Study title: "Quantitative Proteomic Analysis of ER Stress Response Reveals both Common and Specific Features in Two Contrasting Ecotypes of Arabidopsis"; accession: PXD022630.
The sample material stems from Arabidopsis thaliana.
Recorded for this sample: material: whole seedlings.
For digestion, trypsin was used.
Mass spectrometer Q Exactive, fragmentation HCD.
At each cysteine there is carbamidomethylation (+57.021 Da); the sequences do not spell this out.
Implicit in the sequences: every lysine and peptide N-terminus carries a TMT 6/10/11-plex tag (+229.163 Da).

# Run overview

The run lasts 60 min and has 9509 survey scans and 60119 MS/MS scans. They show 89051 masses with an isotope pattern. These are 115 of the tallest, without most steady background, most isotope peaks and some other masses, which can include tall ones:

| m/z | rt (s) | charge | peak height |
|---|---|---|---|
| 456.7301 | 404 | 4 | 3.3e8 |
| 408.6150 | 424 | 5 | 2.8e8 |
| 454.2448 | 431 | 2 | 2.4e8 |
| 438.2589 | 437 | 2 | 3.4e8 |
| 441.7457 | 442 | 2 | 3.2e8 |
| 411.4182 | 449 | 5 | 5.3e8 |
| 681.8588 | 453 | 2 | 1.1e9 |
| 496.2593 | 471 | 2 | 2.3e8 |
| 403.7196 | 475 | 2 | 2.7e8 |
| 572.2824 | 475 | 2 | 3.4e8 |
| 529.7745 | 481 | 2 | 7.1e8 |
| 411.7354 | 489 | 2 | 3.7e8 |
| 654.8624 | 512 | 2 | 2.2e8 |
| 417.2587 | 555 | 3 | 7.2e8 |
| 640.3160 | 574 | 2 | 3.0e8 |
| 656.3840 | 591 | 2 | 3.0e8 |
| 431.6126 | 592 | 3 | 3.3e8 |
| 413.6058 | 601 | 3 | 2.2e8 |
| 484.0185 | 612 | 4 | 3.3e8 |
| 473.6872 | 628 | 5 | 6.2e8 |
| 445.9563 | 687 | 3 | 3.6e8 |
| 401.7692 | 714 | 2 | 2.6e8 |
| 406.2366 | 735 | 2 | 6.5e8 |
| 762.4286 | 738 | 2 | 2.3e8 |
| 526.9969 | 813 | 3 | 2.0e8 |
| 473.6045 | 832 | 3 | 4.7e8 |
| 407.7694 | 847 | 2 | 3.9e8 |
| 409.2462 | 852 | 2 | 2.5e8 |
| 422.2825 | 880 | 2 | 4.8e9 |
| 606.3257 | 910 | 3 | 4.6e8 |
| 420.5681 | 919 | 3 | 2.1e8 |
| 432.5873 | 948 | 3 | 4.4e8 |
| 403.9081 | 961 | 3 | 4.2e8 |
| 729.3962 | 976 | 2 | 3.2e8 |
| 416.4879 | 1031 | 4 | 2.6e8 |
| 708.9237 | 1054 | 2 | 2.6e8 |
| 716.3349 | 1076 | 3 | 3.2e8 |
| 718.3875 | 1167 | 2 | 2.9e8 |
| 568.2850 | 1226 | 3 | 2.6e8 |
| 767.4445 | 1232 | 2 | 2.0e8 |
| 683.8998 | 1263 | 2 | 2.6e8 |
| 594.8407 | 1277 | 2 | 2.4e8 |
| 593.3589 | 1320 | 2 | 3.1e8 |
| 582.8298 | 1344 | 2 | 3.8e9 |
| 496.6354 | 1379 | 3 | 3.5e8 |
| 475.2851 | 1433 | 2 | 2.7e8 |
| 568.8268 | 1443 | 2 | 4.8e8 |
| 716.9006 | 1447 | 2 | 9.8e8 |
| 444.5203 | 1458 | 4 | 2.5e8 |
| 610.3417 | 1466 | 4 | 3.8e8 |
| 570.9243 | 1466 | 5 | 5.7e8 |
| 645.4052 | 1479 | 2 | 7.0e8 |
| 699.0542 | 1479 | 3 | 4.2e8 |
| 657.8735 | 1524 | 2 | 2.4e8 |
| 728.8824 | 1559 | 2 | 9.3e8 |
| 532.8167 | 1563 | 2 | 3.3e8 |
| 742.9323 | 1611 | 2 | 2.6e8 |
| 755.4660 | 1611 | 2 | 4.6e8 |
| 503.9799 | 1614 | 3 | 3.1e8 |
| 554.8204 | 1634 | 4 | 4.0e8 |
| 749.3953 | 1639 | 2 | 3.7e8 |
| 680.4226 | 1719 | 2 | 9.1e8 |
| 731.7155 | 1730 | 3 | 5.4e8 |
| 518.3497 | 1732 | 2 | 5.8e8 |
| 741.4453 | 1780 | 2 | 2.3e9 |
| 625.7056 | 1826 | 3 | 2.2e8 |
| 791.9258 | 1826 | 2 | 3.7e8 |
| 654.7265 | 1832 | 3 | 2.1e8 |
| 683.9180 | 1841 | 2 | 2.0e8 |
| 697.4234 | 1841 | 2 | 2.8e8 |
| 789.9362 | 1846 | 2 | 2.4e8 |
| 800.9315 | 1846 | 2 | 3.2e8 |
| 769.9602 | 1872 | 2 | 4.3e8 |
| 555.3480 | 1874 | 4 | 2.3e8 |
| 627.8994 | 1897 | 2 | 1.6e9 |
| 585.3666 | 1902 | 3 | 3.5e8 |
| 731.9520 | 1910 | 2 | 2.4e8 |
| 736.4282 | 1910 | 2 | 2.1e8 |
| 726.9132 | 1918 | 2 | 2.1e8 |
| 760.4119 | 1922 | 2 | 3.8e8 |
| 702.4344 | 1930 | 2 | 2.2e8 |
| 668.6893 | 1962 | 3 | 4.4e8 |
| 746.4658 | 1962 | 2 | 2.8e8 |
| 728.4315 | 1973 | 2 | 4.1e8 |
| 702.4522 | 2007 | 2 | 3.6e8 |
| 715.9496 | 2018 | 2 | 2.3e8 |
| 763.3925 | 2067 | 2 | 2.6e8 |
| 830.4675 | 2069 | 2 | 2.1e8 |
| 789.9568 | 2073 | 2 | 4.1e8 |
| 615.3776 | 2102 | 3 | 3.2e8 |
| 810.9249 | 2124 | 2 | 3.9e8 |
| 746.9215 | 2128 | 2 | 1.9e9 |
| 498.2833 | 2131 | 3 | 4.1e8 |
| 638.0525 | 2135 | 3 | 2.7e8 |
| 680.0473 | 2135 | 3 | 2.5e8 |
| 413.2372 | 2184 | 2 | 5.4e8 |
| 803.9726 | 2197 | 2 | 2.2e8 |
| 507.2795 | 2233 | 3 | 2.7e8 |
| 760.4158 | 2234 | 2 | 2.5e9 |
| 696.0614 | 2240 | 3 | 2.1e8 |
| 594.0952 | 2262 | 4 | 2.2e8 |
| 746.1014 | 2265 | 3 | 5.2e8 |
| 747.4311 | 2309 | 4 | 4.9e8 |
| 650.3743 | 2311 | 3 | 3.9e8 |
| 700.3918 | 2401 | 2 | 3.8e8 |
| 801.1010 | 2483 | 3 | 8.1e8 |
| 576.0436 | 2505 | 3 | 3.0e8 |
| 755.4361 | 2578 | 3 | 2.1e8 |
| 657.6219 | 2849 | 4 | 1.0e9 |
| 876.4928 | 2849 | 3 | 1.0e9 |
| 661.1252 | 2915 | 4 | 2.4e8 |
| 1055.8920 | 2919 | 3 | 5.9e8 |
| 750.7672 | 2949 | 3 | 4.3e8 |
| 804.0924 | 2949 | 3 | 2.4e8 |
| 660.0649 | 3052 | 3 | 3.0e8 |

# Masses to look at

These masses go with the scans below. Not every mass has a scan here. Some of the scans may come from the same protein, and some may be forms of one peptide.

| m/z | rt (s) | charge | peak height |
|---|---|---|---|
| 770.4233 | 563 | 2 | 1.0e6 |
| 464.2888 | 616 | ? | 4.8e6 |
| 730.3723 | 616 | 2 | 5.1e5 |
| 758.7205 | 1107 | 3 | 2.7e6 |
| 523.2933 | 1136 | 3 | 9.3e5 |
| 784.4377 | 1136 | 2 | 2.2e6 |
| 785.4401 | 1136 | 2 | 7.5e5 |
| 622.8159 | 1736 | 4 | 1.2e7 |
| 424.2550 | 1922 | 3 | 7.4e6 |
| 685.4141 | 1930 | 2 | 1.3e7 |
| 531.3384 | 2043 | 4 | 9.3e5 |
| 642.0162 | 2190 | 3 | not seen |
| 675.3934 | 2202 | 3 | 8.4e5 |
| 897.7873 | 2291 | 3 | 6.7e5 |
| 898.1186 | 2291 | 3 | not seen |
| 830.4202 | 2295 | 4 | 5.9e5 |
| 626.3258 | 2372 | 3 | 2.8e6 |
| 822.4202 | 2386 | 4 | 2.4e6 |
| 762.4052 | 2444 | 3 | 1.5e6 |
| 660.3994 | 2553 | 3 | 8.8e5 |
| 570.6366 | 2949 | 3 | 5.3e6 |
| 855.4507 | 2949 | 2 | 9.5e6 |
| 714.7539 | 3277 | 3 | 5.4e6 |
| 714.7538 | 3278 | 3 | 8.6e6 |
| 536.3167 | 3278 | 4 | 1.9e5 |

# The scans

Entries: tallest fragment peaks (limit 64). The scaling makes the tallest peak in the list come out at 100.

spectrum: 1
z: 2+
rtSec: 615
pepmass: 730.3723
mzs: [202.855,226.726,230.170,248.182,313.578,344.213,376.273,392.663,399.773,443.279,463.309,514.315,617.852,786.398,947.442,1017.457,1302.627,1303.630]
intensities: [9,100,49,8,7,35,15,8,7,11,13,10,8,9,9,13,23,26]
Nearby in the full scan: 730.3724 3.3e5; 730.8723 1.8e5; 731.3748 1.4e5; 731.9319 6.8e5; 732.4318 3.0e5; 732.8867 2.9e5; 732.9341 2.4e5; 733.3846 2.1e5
What each peak is: y1 (376.273), y2 (463.309), y4 (786.398), y6 (1017.457), b1 (344.213), b2 (443.279), b3 (514.315), whole tag (230.170)
Sequences that fit:
  NVACCYSK: near certain, 99%

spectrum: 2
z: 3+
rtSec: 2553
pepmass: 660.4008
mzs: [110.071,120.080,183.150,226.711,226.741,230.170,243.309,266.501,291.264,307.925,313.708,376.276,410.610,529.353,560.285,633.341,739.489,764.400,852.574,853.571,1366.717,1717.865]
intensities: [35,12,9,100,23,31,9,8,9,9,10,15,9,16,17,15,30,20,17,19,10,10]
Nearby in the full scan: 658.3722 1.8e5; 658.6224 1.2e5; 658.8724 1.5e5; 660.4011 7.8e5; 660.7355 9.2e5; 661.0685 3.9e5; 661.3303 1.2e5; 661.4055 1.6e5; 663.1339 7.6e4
What each peak is: y1 (376.276), y5 (764.400), b3 (529.353), b5 (739.489), b6 (852.574), imm(H) (110.071), whole tag (230.170)
Sequences that fit:
  VSLPLLILHGDTDK: very likely, 90%

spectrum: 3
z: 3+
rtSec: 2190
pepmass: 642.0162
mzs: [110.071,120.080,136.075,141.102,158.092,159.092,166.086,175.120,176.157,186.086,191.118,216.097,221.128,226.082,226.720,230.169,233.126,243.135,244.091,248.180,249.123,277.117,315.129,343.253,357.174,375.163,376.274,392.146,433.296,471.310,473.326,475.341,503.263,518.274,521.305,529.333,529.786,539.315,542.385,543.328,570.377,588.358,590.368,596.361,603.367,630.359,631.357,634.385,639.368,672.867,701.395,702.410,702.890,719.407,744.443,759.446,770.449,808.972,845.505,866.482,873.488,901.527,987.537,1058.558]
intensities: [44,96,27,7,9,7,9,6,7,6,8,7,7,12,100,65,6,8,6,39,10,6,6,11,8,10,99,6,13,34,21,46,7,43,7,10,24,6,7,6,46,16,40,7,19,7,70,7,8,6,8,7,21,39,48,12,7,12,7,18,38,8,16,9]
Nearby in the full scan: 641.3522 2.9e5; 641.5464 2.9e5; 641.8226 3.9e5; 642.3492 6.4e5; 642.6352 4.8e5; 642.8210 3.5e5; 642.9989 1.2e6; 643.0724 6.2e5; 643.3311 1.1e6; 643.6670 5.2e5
What each peak is: y1 (376.274), y2 (475.341), y3 (590.368), y4 (719.407), y5 (866.482), b3 (518.274), b4 (631.357), b5 (744.443), b6 (873.488), b7 (987.537), b8 (1058.558), y4-H2O (701.395), a4 (603.367), internal NA-CO (158.092), internal NA (186.086), internal EN-CO (216.097), internal EN-H2O (226.082), internal LE (243.135), internal EN (244.091), internal FE-CO (249.123), internal FE (277.117), internal ENA (315.129), internal LEN (357.174), internal FED (392.146), imm(F) (120.080), whole tag (230.169), y4-H2O iso1 (702.410)
Sequences that fit:
  SNSILENAFEDVK: near certain, 99%

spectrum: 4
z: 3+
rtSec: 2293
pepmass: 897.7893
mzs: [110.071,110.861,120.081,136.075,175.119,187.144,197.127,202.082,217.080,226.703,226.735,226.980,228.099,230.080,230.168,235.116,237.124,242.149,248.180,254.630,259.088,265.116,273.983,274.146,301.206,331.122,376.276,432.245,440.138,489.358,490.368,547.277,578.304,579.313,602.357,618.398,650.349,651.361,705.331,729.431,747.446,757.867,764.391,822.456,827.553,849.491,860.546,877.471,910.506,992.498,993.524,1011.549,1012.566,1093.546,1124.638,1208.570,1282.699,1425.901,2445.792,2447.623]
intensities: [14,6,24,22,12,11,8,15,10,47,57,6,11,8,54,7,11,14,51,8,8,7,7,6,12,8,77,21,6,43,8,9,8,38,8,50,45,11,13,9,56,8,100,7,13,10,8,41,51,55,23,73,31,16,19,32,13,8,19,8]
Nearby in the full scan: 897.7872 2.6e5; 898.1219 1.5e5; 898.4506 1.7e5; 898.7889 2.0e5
What each peak is: y1 (376.276), y2 (489.358), y3 (618.398), y4 (747.446), y5 (910.506), y6 (1011.549), y7 (1124.638), y9 (1282.699), b1 (301.206), b2 (432.245), b3 (579.313), b4 (650.349), b5 (764.391), b6 (877.471), b7 (992.498), b8 (1093.546), b9 (1208.570), y4-H2O (729.431), y6-H2O (993.524), a6 (849.491), internal NS (202.082), internal DT (217.080), internal DN (230.080), internal TY-CO (237.124), internal EE (259.088), internal TY (265.116), internal TDN (331.122), imm(F) (120.081), imm(Y) (136.075), whole tag (230.168), y2 iso1 (490.368), b4 iso1 (651.361), y6 iso1 (1012.566)
Sequences that fit:
  AMFANIDTDNSGTITYEELK: near certain, 99%

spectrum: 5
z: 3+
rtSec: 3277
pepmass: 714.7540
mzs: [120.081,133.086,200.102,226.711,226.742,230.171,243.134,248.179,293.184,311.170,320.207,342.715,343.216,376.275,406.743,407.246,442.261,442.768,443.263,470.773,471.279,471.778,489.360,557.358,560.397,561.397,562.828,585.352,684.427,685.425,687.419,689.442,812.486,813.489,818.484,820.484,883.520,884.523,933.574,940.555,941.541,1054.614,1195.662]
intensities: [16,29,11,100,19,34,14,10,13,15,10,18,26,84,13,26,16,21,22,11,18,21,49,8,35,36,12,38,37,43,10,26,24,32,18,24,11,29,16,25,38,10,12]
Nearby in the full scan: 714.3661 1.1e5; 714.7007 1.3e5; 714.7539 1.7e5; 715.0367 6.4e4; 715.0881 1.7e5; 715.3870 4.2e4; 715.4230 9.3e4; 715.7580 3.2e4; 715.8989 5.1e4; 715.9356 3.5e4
What each peak is: y1 (376.275), y2 (489.360), y3 (560.397), y4 (689.442), y5 (818.484), b3 (585.352), b4 (684.427), b5 (812.486), b6 (883.520), b7 (940.555), a3 (557.358), whole tag (230.171)
Sequences that fit:
  LNQVQAGLSALEEALK: near certain, 99%

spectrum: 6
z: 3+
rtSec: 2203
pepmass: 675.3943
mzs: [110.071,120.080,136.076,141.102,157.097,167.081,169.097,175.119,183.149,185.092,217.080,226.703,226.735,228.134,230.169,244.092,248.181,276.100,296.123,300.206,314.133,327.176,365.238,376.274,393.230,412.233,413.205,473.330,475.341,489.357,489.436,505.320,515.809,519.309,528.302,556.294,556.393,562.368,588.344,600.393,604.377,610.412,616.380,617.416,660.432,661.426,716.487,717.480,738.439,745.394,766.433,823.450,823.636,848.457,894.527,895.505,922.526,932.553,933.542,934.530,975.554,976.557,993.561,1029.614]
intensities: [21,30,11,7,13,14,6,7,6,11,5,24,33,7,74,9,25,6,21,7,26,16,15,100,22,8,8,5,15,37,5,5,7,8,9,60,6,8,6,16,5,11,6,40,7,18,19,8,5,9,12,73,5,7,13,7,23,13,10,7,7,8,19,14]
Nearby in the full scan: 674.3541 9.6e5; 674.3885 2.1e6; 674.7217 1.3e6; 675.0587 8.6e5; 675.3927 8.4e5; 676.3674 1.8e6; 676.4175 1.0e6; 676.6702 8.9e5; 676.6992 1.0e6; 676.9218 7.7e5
What each peak is: y1 (376.274), y2 (489.357), y3 (617.416), y4 (716.487), y6 (932.553), y7 (1029.614), b1 (393.230), b2 (556.294), b4 (766.433), b5 (823.450), b6 (922.526), b7 (993.561), y3-NH3 (600.393), b7-H2O (975.554), a1 (365.238), a2 (528.302), a4 (738.439), a6 (894.527), internal AP-CO (141.102), internal GV (157.097), internal PS-H2O (167.081), internal AP (169.097), internal PS (185.092), internal SE (217.080), internal VQ (228.134), internal PSE-H2O (296.123), internal PSE (314.133), internal PSEV (413.205), imm(Y) (136.076), whole tag (230.169), y4 iso1 (717.480), y6 iso1 (933.542), y6 iso2 (934.530), b7-H2O iso1 (976.557)
Sequences that fit:
  YYPLGVAPSEVQIK isolated at M+2: near certain, 99%

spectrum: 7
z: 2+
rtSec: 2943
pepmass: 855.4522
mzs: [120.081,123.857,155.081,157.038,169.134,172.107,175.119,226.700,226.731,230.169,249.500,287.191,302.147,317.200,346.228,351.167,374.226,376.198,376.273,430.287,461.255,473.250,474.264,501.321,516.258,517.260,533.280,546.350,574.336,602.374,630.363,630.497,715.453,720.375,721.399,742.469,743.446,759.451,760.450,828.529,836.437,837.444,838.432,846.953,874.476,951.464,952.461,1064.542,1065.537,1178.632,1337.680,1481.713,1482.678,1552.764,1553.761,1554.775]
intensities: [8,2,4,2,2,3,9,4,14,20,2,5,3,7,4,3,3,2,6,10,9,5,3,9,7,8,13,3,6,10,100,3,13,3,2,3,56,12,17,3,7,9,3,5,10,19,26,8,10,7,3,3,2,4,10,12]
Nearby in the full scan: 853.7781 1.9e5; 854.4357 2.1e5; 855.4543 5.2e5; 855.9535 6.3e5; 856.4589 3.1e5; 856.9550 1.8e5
What each peak is: y1 (175.119), y5 (533.280), y7 (759.451), y8 (874.476), b1 (287.191), b2 (374.226), b3 (461.255), b4 (574.336), b5 (721.399), b6 (836.437), b7 (951.464), b8 (1064.542), y5-NH3 (516.258), a2 (346.228), a4 (546.350), p-NH3++ (846.953), internal PGF (302.147), imm(F) (120.081), whole tag (230.169), b8 iso1 (1065.537)
Sequences that fit:
  GSSIFDDLIPGFGR: near certain, 99%

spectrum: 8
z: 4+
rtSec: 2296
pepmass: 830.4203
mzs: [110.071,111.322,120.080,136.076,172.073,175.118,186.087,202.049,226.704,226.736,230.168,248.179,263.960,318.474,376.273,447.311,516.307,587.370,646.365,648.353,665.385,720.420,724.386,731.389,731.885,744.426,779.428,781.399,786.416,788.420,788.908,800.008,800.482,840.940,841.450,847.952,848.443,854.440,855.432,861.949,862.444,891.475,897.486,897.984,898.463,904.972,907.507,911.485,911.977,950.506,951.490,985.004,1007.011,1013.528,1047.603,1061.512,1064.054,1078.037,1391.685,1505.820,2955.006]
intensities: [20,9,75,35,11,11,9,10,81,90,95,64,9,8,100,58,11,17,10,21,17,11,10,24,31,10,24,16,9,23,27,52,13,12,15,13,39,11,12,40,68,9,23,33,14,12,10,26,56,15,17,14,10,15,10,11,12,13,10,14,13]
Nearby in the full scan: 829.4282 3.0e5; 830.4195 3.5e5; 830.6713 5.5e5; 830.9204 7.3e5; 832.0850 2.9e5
What each peak is: y1 (376.273), y2 (447.311), y3 (665.385), y4 (779.428), y6 (950.506), b4 (648.353), b11++ (731.389), b12++ (788.420), b13++ (861.949), b14++ (911.485), b15++ (985.004), b16++ (1013.528), y8-NH3 (1061.512), internal GAG (186.087), imm(F) (120.080), imm(Y) (136.076), whole tag (230.168), b11++ iso1 (731.885), b12++ iso1 (788.908), b13++ iso1 (862.444), b14++ iso1 (911.977)
Sequences that fit:
  TGPYGQIFRPDNFVFGQSGAGNNW(diox)AK: toss-up, 40%

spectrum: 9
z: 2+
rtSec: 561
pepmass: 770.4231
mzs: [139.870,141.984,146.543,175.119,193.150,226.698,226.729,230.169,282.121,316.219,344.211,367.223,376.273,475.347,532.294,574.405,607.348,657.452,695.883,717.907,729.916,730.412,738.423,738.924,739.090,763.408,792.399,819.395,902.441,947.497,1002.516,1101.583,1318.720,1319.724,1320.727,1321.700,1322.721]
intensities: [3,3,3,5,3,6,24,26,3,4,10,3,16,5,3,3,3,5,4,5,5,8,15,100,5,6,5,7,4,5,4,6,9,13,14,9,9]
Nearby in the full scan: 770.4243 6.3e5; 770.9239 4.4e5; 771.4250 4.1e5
What each peak is: y1 (376.273), y2 (475.347), y3 (574.405), b1 (344.211), b3 (532.294), b6 (819.395), y4-CH4SO (657.452), b7-CH4SO (902.441), a1 (316.219), p-CH4SO++ (738.423), whole tag (230.169)
Sequences that fit:
  NSTTGEM(ox)VVK: very likely, 90%

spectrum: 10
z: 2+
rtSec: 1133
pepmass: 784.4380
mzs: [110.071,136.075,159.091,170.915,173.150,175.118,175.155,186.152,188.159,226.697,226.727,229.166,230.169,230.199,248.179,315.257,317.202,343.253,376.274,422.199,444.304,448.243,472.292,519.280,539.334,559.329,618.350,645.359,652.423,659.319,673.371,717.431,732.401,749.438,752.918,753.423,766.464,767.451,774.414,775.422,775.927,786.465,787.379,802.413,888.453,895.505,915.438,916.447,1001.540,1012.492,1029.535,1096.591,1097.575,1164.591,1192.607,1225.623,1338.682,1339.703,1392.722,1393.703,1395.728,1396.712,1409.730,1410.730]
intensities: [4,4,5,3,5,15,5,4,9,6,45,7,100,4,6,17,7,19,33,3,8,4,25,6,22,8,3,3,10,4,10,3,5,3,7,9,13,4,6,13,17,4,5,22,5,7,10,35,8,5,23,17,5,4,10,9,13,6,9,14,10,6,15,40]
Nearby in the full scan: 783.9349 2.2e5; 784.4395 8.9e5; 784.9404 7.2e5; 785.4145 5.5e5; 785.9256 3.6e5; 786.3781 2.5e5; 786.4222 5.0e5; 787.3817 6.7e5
What each peak is: y1 (376.274), y2 (539.334), y3 (652.423), y4 (766.464), y5 (895.505), y7 (1096.591), y8 (1225.623), b1 (343.253), b2 (472.292), b3 (559.329), b4 (673.371), b5 (802.413), b6 (916.447), b7 (1029.535), b8 (1192.607), y4-NH3 (749.438), a1 (315.257), a2 (444.304), a5 (774.414), a6 (888.453), a7 (1001.540), a8 (1164.591), p-H2O++ (775.422), p-NH3++ (775.927), imm(Y) (136.075), whole tag (230.169)
Sequences that fit:
  LESNENLYK: near certain, 99%

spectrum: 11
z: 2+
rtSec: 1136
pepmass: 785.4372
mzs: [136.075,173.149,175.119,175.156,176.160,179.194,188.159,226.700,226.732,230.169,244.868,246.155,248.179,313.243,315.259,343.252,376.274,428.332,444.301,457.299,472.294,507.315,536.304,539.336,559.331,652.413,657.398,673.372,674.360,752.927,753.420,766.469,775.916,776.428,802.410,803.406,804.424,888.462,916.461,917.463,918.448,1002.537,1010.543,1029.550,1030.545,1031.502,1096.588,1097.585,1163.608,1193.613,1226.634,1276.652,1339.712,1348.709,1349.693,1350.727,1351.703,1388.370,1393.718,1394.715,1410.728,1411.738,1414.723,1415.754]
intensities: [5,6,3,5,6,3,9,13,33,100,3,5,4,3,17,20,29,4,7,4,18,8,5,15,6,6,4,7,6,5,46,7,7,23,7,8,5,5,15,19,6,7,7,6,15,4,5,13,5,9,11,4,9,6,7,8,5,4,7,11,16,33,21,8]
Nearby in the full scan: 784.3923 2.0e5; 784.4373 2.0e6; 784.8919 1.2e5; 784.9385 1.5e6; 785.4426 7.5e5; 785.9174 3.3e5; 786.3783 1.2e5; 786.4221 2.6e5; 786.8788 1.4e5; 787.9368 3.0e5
What each peak is: y1 (376.274), y2 (539.336), y3 (652.413), y4 (766.469), y7 (1096.588), b1 (343.252), b2 (472.294), b3 (559.331), b4 (673.372), b5 (802.410), b6 (916.461), b7 (1029.550), a1 (315.259), a2 (444.301), a6 (888.462), p-NH3++ (775.916), imm(Y) (136.075), whole tag (230.169), p-NH3++ iso1 (776.428), b5 iso1 (803.406), b6 iso1 (917.463), b7 iso1 (1030.545), y7 iso1 (1097.585)
Sequences that fit:
  LESNENLYK isolated at M+2: very likely, 90%
  LESN(deam)ENLYK isolated at M+1: long shot, 10%
The 1 Da shift has two readings: isotope or deamidation.

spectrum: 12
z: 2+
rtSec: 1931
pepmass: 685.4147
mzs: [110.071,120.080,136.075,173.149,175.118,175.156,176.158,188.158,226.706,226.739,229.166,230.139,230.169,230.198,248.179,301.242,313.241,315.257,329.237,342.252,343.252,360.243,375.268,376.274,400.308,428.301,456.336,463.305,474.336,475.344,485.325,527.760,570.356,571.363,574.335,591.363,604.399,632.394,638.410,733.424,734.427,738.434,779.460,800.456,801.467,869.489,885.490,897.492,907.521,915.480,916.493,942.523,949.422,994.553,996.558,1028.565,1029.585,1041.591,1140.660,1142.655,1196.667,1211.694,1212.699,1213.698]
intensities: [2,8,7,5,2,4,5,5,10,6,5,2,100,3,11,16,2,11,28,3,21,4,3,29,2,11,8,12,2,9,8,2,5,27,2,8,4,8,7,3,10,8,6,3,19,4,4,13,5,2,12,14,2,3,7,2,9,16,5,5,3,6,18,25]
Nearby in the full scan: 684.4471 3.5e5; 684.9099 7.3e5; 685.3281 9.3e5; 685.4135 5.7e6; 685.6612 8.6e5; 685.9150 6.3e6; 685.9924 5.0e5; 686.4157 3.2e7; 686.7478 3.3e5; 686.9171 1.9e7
What each peak is: y1 (376.274), y2 (463.305), y3 (591.363), y4 (738.434), y5 (885.490), y6 (942.523), y7 (1041.591), b1 (329.237), b2 (428.301), b3 (485.325), b4 (632.394), b5 (779.460), b6 (907.521), b7 (994.553), y3-NH3 (574.335), a1 (301.242), a2 (400.308), a4 (604.399), imm(F) (120.080), whole tag (230.169)
Sequences that fit:
  VVGFFQSK: near certain, 99%
Looks chimeric with: LIDYYVK, charge 2, m/z 686.41; its peaks: b2 (456.336), y2 (475.344), b3 (571.363), y3 (638.410), b4 (734.427), y4 (801.467), b5 (897.492), y5 (916.493), b6 (996.558), y6 (1029.585)

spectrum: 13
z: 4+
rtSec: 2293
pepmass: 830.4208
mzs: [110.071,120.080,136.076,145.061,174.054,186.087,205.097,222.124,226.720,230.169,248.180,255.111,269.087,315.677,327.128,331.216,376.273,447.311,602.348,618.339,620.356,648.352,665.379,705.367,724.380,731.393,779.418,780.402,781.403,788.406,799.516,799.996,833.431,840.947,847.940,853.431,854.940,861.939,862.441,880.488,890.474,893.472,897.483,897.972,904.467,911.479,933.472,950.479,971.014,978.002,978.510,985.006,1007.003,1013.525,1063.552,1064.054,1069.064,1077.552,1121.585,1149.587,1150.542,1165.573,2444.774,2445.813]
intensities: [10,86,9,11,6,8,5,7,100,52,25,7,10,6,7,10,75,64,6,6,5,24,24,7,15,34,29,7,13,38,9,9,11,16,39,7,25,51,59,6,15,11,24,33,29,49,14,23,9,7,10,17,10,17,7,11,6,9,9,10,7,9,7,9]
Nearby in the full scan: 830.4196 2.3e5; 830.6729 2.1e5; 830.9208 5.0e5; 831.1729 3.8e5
What each peak is: y1 (376.273), y2 (447.311), y3 (665.379), y4 (779.418), y5 (893.472), y6 (950.479), y9 (1165.573), b1 (331.216), b4 (648.352), b5 (705.367), b6 (833.431), b11++ (731.393), b12++ (788.406), b13++ (861.939), b14++ (911.479), b15++ (985.006), b16++ (1013.525), b17++ (1077.552), b13-NH3++ (853.431), a4 (620.356), internal SG (145.061), internal GQ (186.087), internal FG (205.097), internal PDN (327.128), imm(F) (120.080), imm(Y) (136.076), whole tag (230.169), b13++ iso1 (862.441)
Sequences that fit:
  TGPYGQIFRPDNFVFGQSGAGNNW(diox)AK: very likely, 90%

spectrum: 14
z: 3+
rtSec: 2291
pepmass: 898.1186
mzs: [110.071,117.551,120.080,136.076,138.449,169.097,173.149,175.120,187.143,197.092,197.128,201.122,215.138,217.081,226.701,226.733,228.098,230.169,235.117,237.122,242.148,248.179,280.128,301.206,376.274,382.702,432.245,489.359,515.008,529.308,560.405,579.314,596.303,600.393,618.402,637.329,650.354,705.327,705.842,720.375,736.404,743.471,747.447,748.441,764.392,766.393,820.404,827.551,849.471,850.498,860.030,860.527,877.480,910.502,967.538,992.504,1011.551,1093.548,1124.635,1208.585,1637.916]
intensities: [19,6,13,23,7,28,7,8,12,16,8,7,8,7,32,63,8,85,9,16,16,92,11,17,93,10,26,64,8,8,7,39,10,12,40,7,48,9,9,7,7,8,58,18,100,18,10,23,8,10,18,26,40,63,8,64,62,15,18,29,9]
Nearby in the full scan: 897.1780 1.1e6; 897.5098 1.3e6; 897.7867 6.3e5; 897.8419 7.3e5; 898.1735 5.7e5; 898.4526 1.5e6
What each peak is: y1 (376.274), y2 (489.359), y3 (618.402), y4 (747.447), y5 (910.502), y6 (1011.551), y7 (1124.635), b1 (301.206), b2 (432.245), b3 (579.314), b4 (650.354), b5 (764.392), b6 (877.480), b7 (992.504), b8 (1093.548), b9 (1208.585), y3-H2O (600.393), a5 (736.404), a6 (849.471), internal TI-CO (187.143), internal TI-H2O (197.128), internal TI (215.138), internal DT (217.081), imm(F) (120.080), imm(Y) (136.076), whole tag (230.169), y4 iso1 (748.441)
Sequences that fit:
  AMFANIDTDNSGTITYEELK isolated at M+1: very likely, 90%
  AMFANIDTDN(deam)SGTITYEELK: long shot, 5%
The 1 Da shift has two readings: isotope or deamidation.

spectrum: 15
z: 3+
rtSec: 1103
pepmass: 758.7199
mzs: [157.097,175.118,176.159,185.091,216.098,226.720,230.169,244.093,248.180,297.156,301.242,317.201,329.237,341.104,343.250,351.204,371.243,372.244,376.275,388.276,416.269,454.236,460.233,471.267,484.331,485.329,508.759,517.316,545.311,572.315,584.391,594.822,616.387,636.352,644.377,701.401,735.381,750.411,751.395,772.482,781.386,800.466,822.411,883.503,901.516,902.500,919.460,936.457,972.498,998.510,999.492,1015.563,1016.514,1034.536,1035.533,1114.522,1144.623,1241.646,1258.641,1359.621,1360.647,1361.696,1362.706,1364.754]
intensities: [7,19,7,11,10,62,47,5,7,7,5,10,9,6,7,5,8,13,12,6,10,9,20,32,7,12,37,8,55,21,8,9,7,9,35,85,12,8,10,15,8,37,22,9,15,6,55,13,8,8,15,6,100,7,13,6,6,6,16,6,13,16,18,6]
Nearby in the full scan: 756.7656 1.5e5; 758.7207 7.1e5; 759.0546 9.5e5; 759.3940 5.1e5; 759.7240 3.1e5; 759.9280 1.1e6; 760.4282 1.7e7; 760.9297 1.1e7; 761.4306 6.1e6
What each peak is: y1 (175.118), y4 (471.267), y5 (572.315), y6 (735.381), y7 (822.411), y8 (919.460), y8++ (460.233), y9 (1016.514), y9++ (508.759), b1 (317.201), b2 (416.269), b3 (545.311), b4 (644.377), b5 (701.401), b6 (800.466), b7 (901.516), b8 (1015.563), b10 (1258.641), y4-NH3 (454.236), y9-NH3 (999.492), y10-NH3 (1114.522), b7-H2O (883.503), a2 (388.276), a3 (517.316), a4 (616.387), a6 (772.482), internal VG (157.097), internal PS (185.091), internal TN (216.098), internal QD (244.093), internal PQA (297.156), whole tag (230.169)
Sequences that fit:
  SVEVGVTNQDPPSYTPQAR: near certain, 99%

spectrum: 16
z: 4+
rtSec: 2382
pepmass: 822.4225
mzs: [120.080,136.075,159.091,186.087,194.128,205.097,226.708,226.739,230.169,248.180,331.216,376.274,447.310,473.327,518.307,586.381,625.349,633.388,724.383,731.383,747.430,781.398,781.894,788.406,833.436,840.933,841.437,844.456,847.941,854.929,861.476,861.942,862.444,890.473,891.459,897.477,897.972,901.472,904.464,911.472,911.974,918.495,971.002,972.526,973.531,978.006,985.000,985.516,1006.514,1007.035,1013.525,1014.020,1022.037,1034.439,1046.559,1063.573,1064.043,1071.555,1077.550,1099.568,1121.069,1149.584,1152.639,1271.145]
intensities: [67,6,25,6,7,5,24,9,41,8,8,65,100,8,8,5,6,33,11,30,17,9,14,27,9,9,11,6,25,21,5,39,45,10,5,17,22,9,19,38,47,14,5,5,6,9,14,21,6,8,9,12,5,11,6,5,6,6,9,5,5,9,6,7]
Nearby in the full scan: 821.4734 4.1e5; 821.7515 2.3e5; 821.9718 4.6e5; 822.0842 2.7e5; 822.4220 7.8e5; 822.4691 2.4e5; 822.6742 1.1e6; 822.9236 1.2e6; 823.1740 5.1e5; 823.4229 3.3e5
Against scan 13, the neutral mass is about 31.99 Da lighter. Shared peaks include scan 13's b12++, b13++, b14++, b15++, b16++, b17++, y1 and y2. Shifted by that mass: scan 13's y3 to 633.388, y4 to 747.430, y5 to 861.476, y6 to 918.495.
What each peak is: y1 (376.274), y2 (447.310), y3 (633.388), y4 (747.430), y5 (861.476), y6 (918.495), y8 (1046.559), b1 (331.216), b6 (833.436), b9++ (625.349), b11++ (731.383), b12++ (788.406), b13++ (861.942), b14++ (911.472), b15++ (985.000), b16++ (1013.525), b17++ (1077.550), b18++ (1121.069), b19++ (1149.584), y5-NH3 (844.456), y6-NH3 (901.472), y7-NH3 (972.526), y14-NH3++ (847.941), y15-H2O++ (904.464), internal GQ (186.087), internal FG (205.097), imm(F) (120.080), imm(Y) (136.075), imm(W) (159.091), whole tag (230.169), b13++ iso1 (862.444), b14++ iso1 (911.974), y7-NH3 iso1 (973.531), b15++ iso1 (985.516), b16++ iso1 (1014.020)
Sequences that fit:
  TGPYGQIFRPDNFVFGQSGAGNNWAK: near certain, 99%

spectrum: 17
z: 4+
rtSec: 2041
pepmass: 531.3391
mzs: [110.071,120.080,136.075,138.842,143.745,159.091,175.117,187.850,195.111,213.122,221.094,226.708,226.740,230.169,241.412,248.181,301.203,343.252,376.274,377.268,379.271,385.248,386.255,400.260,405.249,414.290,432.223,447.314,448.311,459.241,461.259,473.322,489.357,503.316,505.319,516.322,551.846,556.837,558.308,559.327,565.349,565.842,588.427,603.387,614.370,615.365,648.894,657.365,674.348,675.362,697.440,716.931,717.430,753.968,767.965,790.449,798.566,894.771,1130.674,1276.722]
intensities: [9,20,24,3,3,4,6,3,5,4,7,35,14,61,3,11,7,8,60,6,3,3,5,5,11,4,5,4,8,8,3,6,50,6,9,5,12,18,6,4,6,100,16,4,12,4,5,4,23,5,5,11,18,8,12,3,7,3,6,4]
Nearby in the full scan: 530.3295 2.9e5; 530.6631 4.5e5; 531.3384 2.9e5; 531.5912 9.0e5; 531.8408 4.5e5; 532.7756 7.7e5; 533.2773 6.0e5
What each peak is: y1 (376.274), y2 (489.357), y3 (588.427), y5 (798.566), y6++ (448.311), b1 (343.252), b3 (559.327), b4 (674.348), b6 (1130.674), b6++ (565.842), b7++ (614.370), b10++ (767.965), b6-H2O++ (556.837), internal PP (195.111), internal PPPL (405.249), whole tag (230.169), b4 iso1 (675.362)
Sequences that fit:
  ISEDVKPPPLVLK: near certain, 99%

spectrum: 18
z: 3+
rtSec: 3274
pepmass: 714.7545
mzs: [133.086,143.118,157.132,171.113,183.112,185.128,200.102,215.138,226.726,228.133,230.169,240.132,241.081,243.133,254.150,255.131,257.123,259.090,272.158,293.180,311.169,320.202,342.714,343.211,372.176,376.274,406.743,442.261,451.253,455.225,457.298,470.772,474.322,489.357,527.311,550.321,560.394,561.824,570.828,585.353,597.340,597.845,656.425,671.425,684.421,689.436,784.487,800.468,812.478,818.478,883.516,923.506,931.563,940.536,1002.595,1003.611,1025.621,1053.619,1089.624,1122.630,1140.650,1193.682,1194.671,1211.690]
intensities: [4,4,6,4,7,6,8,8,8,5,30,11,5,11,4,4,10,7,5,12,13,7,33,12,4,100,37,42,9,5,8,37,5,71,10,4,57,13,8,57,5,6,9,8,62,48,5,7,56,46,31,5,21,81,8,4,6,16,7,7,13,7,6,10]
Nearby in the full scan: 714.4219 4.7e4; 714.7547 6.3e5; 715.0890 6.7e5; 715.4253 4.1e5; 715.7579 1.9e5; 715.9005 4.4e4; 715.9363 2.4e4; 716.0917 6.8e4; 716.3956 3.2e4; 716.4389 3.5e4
Same precursor as scan 5 and at about the same time. Shared peaks include that scan's b5, b6, b7, y1, y2, y3, y4 and y5.
What each peak is: y1 (376.274), y2 (489.357), y3 (560.394), y4 (689.436), y5 (818.478), y6 (931.563), y7 (1002.595), y8 (1089.624), b2 (457.298), b3 (585.353), b4 (684.421), b5 (812.478), b6 (883.516), b7 (940.536), b8 (1053.619), b9 (1140.650), b10 (1211.690), y4-H2O (671.425), y5-H2O (800.468), b7-NH3 (923.506), b10-H2O (1193.682), b10-NH3 (1194.671), a4 (656.425), a5 (784.487), a8 (1025.621), internal GL-CO (143.118), internal AL-CO (157.132), internal GL (171.113), internal AL (185.128), internal QA (200.102), internal LE-CO (215.138), internal QV (228.133), internal EE-H2O (241.081), internal LE (243.133), internal LSA-H2O (254.150), internal QAG (257.123), internal EE (259.090), internal LSA (272.158), internal LEE (372.176), whole tag (230.169), y7 iso1 (1003.611)
Sequences that fit:
  LNQVQAGLSALEEALK: near certain, 99%

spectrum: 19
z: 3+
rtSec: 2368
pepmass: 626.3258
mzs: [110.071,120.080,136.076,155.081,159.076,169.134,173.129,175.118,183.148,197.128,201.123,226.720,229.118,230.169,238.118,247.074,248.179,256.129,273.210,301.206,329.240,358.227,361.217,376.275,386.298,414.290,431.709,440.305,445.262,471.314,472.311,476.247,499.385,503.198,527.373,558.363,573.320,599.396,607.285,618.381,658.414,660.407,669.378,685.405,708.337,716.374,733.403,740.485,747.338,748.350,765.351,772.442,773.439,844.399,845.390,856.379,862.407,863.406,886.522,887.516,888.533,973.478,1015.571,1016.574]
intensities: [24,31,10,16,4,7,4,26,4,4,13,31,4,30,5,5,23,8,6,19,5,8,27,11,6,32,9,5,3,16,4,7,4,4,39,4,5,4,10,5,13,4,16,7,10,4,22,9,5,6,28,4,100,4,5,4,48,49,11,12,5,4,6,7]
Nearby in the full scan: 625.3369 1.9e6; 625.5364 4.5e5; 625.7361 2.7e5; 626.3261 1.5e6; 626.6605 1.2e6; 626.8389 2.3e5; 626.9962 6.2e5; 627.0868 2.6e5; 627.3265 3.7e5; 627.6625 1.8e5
What each peak is: y1 (175.118), y3 (361.217), y4 (476.247), y5 (607.285), y6 (708.337), y7 (765.351), y8 (862.407), y8++ (431.709), b1 (301.206), b2 (414.290), b3 (527.373), b4 (658.414), b5 (773.439), b6 (886.522), b7 (1015.571), y7-H2O (747.338), y8-H2O (844.399), y8-NH3 (845.390), a1 (273.210), a2 (386.298), a3 (499.385), internal PG (155.081), internal GT (159.076), internal DL-CO (201.123), internal DL (229.118), internal PGT-H2O (238.118), internal MD (247.074), internal PGT (256.129), whole tag (230.169), y8 iso1 (863.406), b6 iso1 (887.516), b6 iso2 (888.533), b7 iso1 (1016.574)
Sequences that fit:
  AILMDLEPGTMDSVR: near certain, 99%

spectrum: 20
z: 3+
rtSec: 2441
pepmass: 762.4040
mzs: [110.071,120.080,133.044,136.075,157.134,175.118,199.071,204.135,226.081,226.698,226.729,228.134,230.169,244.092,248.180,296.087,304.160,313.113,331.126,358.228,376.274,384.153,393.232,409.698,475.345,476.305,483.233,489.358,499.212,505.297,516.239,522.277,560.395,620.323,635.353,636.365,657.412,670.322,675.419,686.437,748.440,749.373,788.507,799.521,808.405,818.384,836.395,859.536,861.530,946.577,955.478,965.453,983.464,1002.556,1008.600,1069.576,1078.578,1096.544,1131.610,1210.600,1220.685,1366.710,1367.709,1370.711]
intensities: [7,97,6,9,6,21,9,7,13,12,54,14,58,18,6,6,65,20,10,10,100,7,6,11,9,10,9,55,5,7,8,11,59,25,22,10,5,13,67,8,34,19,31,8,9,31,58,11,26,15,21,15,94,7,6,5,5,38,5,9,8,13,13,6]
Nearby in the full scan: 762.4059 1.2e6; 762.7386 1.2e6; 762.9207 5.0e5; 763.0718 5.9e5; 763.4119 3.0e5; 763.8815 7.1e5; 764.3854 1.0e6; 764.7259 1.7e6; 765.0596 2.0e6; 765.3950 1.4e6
What each peak is: y1 (376.274), y2 (489.358), y3 (560.395), y4 (675.419), y5 (788.507), y6 (859.536), y7 (946.577), b1 (358.228), b2 (505.297), b3 (620.323), b4 (749.373), b5 (836.395), b6 (983.464), b7 (1096.544), b8 (1210.600), y4-H2O (657.412), y15-H2O++ (955.478), b5-H2O (818.384), b6-H2O (965.453), a5 (808.405), internal NE-H2O (226.081), internal IN (228.134), internal NE (244.092), internal NES-H2O (313.113), internal NES (331.126), imm(F) (120.080), whole tag (230.169)
Sequences that fit:
  QFDESFINESAIN(deam)AIK: near certain, 99%

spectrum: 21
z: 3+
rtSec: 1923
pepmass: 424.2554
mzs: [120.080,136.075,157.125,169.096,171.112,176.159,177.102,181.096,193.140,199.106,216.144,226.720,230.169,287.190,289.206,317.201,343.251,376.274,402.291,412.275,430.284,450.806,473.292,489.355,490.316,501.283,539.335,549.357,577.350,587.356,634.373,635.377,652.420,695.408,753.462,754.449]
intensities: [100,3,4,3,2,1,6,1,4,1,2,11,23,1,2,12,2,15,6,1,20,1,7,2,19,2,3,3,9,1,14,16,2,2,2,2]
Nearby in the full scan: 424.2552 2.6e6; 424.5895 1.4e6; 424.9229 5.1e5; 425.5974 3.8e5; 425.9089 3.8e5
What each peak is: y1 (376.274), y2 (490.316), b1 (317.201), b2 (430.284), b3 (577.350), b4 (634.373), y2-NH3 (473.292), b2-H2O (412.275), a1 (289.206), a2 (402.291), a3 (549.357), imm(F) (120.080), whole tag (230.169)
Sequences that fit:
  SIFGFNK: likely, 65%
  SLFGFNK: long shot, 30%
These differ only by I and L, which have the same mass.

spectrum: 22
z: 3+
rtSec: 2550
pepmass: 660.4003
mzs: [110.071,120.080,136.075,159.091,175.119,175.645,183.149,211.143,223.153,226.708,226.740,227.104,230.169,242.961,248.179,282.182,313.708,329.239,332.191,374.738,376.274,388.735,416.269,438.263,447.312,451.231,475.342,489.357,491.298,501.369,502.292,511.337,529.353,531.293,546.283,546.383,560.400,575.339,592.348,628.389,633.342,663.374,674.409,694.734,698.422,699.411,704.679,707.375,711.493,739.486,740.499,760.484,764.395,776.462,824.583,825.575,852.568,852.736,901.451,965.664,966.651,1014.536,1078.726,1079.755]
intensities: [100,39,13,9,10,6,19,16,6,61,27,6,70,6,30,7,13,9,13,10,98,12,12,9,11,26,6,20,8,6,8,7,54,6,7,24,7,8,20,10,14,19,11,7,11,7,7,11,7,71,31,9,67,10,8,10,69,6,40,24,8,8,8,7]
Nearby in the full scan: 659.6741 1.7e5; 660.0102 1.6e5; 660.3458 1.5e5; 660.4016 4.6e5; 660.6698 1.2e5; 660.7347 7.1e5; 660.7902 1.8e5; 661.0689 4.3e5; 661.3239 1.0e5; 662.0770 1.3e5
Same precursor as scan 2 and at about the same time. Recurring here: that scan's b3, b5, b6, y1 and y5.
What each peak is: y1 (376.274), y2 (491.298), y3 (592.348), y4 (707.375), y5 (764.395), y6 (901.451), y6++ (451.231), y7 (1014.536), b1 (329.239), b2 (416.269), b3 (529.353), b5 (739.486), b6 (852.568), b7 (965.664), b8 (1078.726), b3-H2O (511.337), a5 (711.493), a6 (824.583), internal LP-CO (183.149), internal LP (211.143), imm(H) (110.071), whole tag (230.169), b5 iso1 (740.499)
Sequences that fit:
  VSLPLLILHGDTDK: near certain, 99%

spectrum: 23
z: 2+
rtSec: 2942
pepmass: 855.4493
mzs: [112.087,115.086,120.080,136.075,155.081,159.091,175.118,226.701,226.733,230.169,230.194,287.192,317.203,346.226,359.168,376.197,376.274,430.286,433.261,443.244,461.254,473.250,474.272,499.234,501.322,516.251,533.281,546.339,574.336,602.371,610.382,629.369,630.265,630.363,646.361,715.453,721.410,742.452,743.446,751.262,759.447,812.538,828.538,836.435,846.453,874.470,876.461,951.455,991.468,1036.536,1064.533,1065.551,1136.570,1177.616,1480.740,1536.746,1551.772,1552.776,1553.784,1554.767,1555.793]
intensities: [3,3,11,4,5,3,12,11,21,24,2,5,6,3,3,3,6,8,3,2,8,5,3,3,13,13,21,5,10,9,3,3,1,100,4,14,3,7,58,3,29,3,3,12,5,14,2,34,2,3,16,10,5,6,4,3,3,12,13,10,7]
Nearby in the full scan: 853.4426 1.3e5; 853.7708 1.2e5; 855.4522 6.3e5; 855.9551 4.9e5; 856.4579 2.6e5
The same precursor as scan 7 and at about the same time. Recurring here: scan 7's b5, b6, b7, b8, y1, y5, y7 and y8.
What each peak is: y1 (175.118), y5 (533.281), y6 (646.361), y7 (759.447), y8 (874.470), y10 (1136.570), b1 (287.192), b3 (461.254), b4 (574.336), b5 (721.410), b6 (836.435), b7 (951.455), b8 (1064.533), b9 (1177.616), y5-NH3 (516.251), b3-H2O (443.244), a2 (346.226), a3 (433.261), a4 (546.339), a8 (1036.536), p-H2O++ (846.453), internal PGFG (359.168), imm(R-NH3) (112.087), imm(F) (120.080), whole tag (230.169), b8 iso1 (1065.551)
Sequences that fit:
  GSSIFDDLIPGFGR: near certain, 99%

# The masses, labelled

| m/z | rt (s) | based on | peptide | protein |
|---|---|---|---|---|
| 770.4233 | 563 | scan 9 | NSTTGEM(ox)VVK | ERF1-2 |
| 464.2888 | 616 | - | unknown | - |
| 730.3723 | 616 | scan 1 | NVACCYSK | MET1 |
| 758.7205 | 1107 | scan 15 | SVEVGVTNQDPPSYTPQAR | CPK9 |
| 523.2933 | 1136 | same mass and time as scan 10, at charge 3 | LESNENLYK | CPK9 |
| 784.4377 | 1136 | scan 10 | LESNENLYK | CPK9 |
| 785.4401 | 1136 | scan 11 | LESNENLYK isolated at M+2 | CPK9 |
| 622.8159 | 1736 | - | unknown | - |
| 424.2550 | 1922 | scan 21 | SIFGFNK (I or L uncertain) | MET1 |
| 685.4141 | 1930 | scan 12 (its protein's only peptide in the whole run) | VVGFFQSK | CHI3 (rests on one peptide) |
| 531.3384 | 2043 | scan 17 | ISEDVKPPPLVLK | MAGL5 |
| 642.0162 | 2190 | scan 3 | SNSILENAFEDVK | CPK9 |
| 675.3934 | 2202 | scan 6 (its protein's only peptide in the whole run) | YYPLGVAPSEVQIK isolated at M+2 | PHYB (rests on one peptide) |
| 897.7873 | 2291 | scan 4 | AMFANIDTDNSGTITYEELK | CPK9 (or a close relative) |
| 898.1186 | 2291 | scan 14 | AMFANIDTDNSGTITYEELK isolated at M+1 | CPK9 (or a close relative) |
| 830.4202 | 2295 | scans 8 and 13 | TGPYGQIFRPDNFVFGQSGAGNNW(diox)AK | TUBB6 |
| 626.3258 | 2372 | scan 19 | AILMDLEPGTMDSVR | TUBB6 |
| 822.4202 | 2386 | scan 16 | TGPYGQIFRPDNFVFGQSGAGNNWAK | TUBB6 |
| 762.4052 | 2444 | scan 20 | QFDESFINESAIN(deam)AIK | MET1 |
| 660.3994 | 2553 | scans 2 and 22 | VSLPLLILHGDTDK | MAGL5 |
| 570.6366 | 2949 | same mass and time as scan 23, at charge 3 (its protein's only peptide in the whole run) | GSSIFDDLIPGFGR | AUXI1 (or a close relative) (rests on one peptide) |
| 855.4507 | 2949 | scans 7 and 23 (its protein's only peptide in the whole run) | GSSIFDDLIPGFGR | AUXI1 (or a close relative) (rests on one peptide) |
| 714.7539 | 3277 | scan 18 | LNQVQAGLSALEEALK | MET1 |
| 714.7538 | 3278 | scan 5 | LNQVQAGLSALEEALK | MET1 |
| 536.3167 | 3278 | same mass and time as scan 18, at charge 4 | LNQVQAGLSALEEALK | MET1 |

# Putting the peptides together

- Scans 1, 5, 18, 20 and 21: 4 peptides of Protein MET1, chloroplastic (MET1, Q94BS2). These scans cover residues 259-282 and 312-334 of its 335 residues.
- Scans 2, 17 and 22: 2 peptides of Alpha/beta-Hydrolases superfamily protein (MAGL5, Q9FVW6). These scans cover residues 232-244 and 311-324 of its 382 residues.
- Scans 3, 4, 10, 11, 14 and 15: 4 peptides of Calcium-dependent protein kinase 9 (CPK9, Q38868). These scans cover residues 23-41, 76-88, 399-418 and 463-471 of its 541 residues. 1 of the peptides could also come from a close relative.
- Scans 13, 16 and 19: 2 peptides of Tubulin beta-6 chain (TUBB6, P29514). These scans cover residues 63-103 of its 449 residues. Scan 8 may belong here too.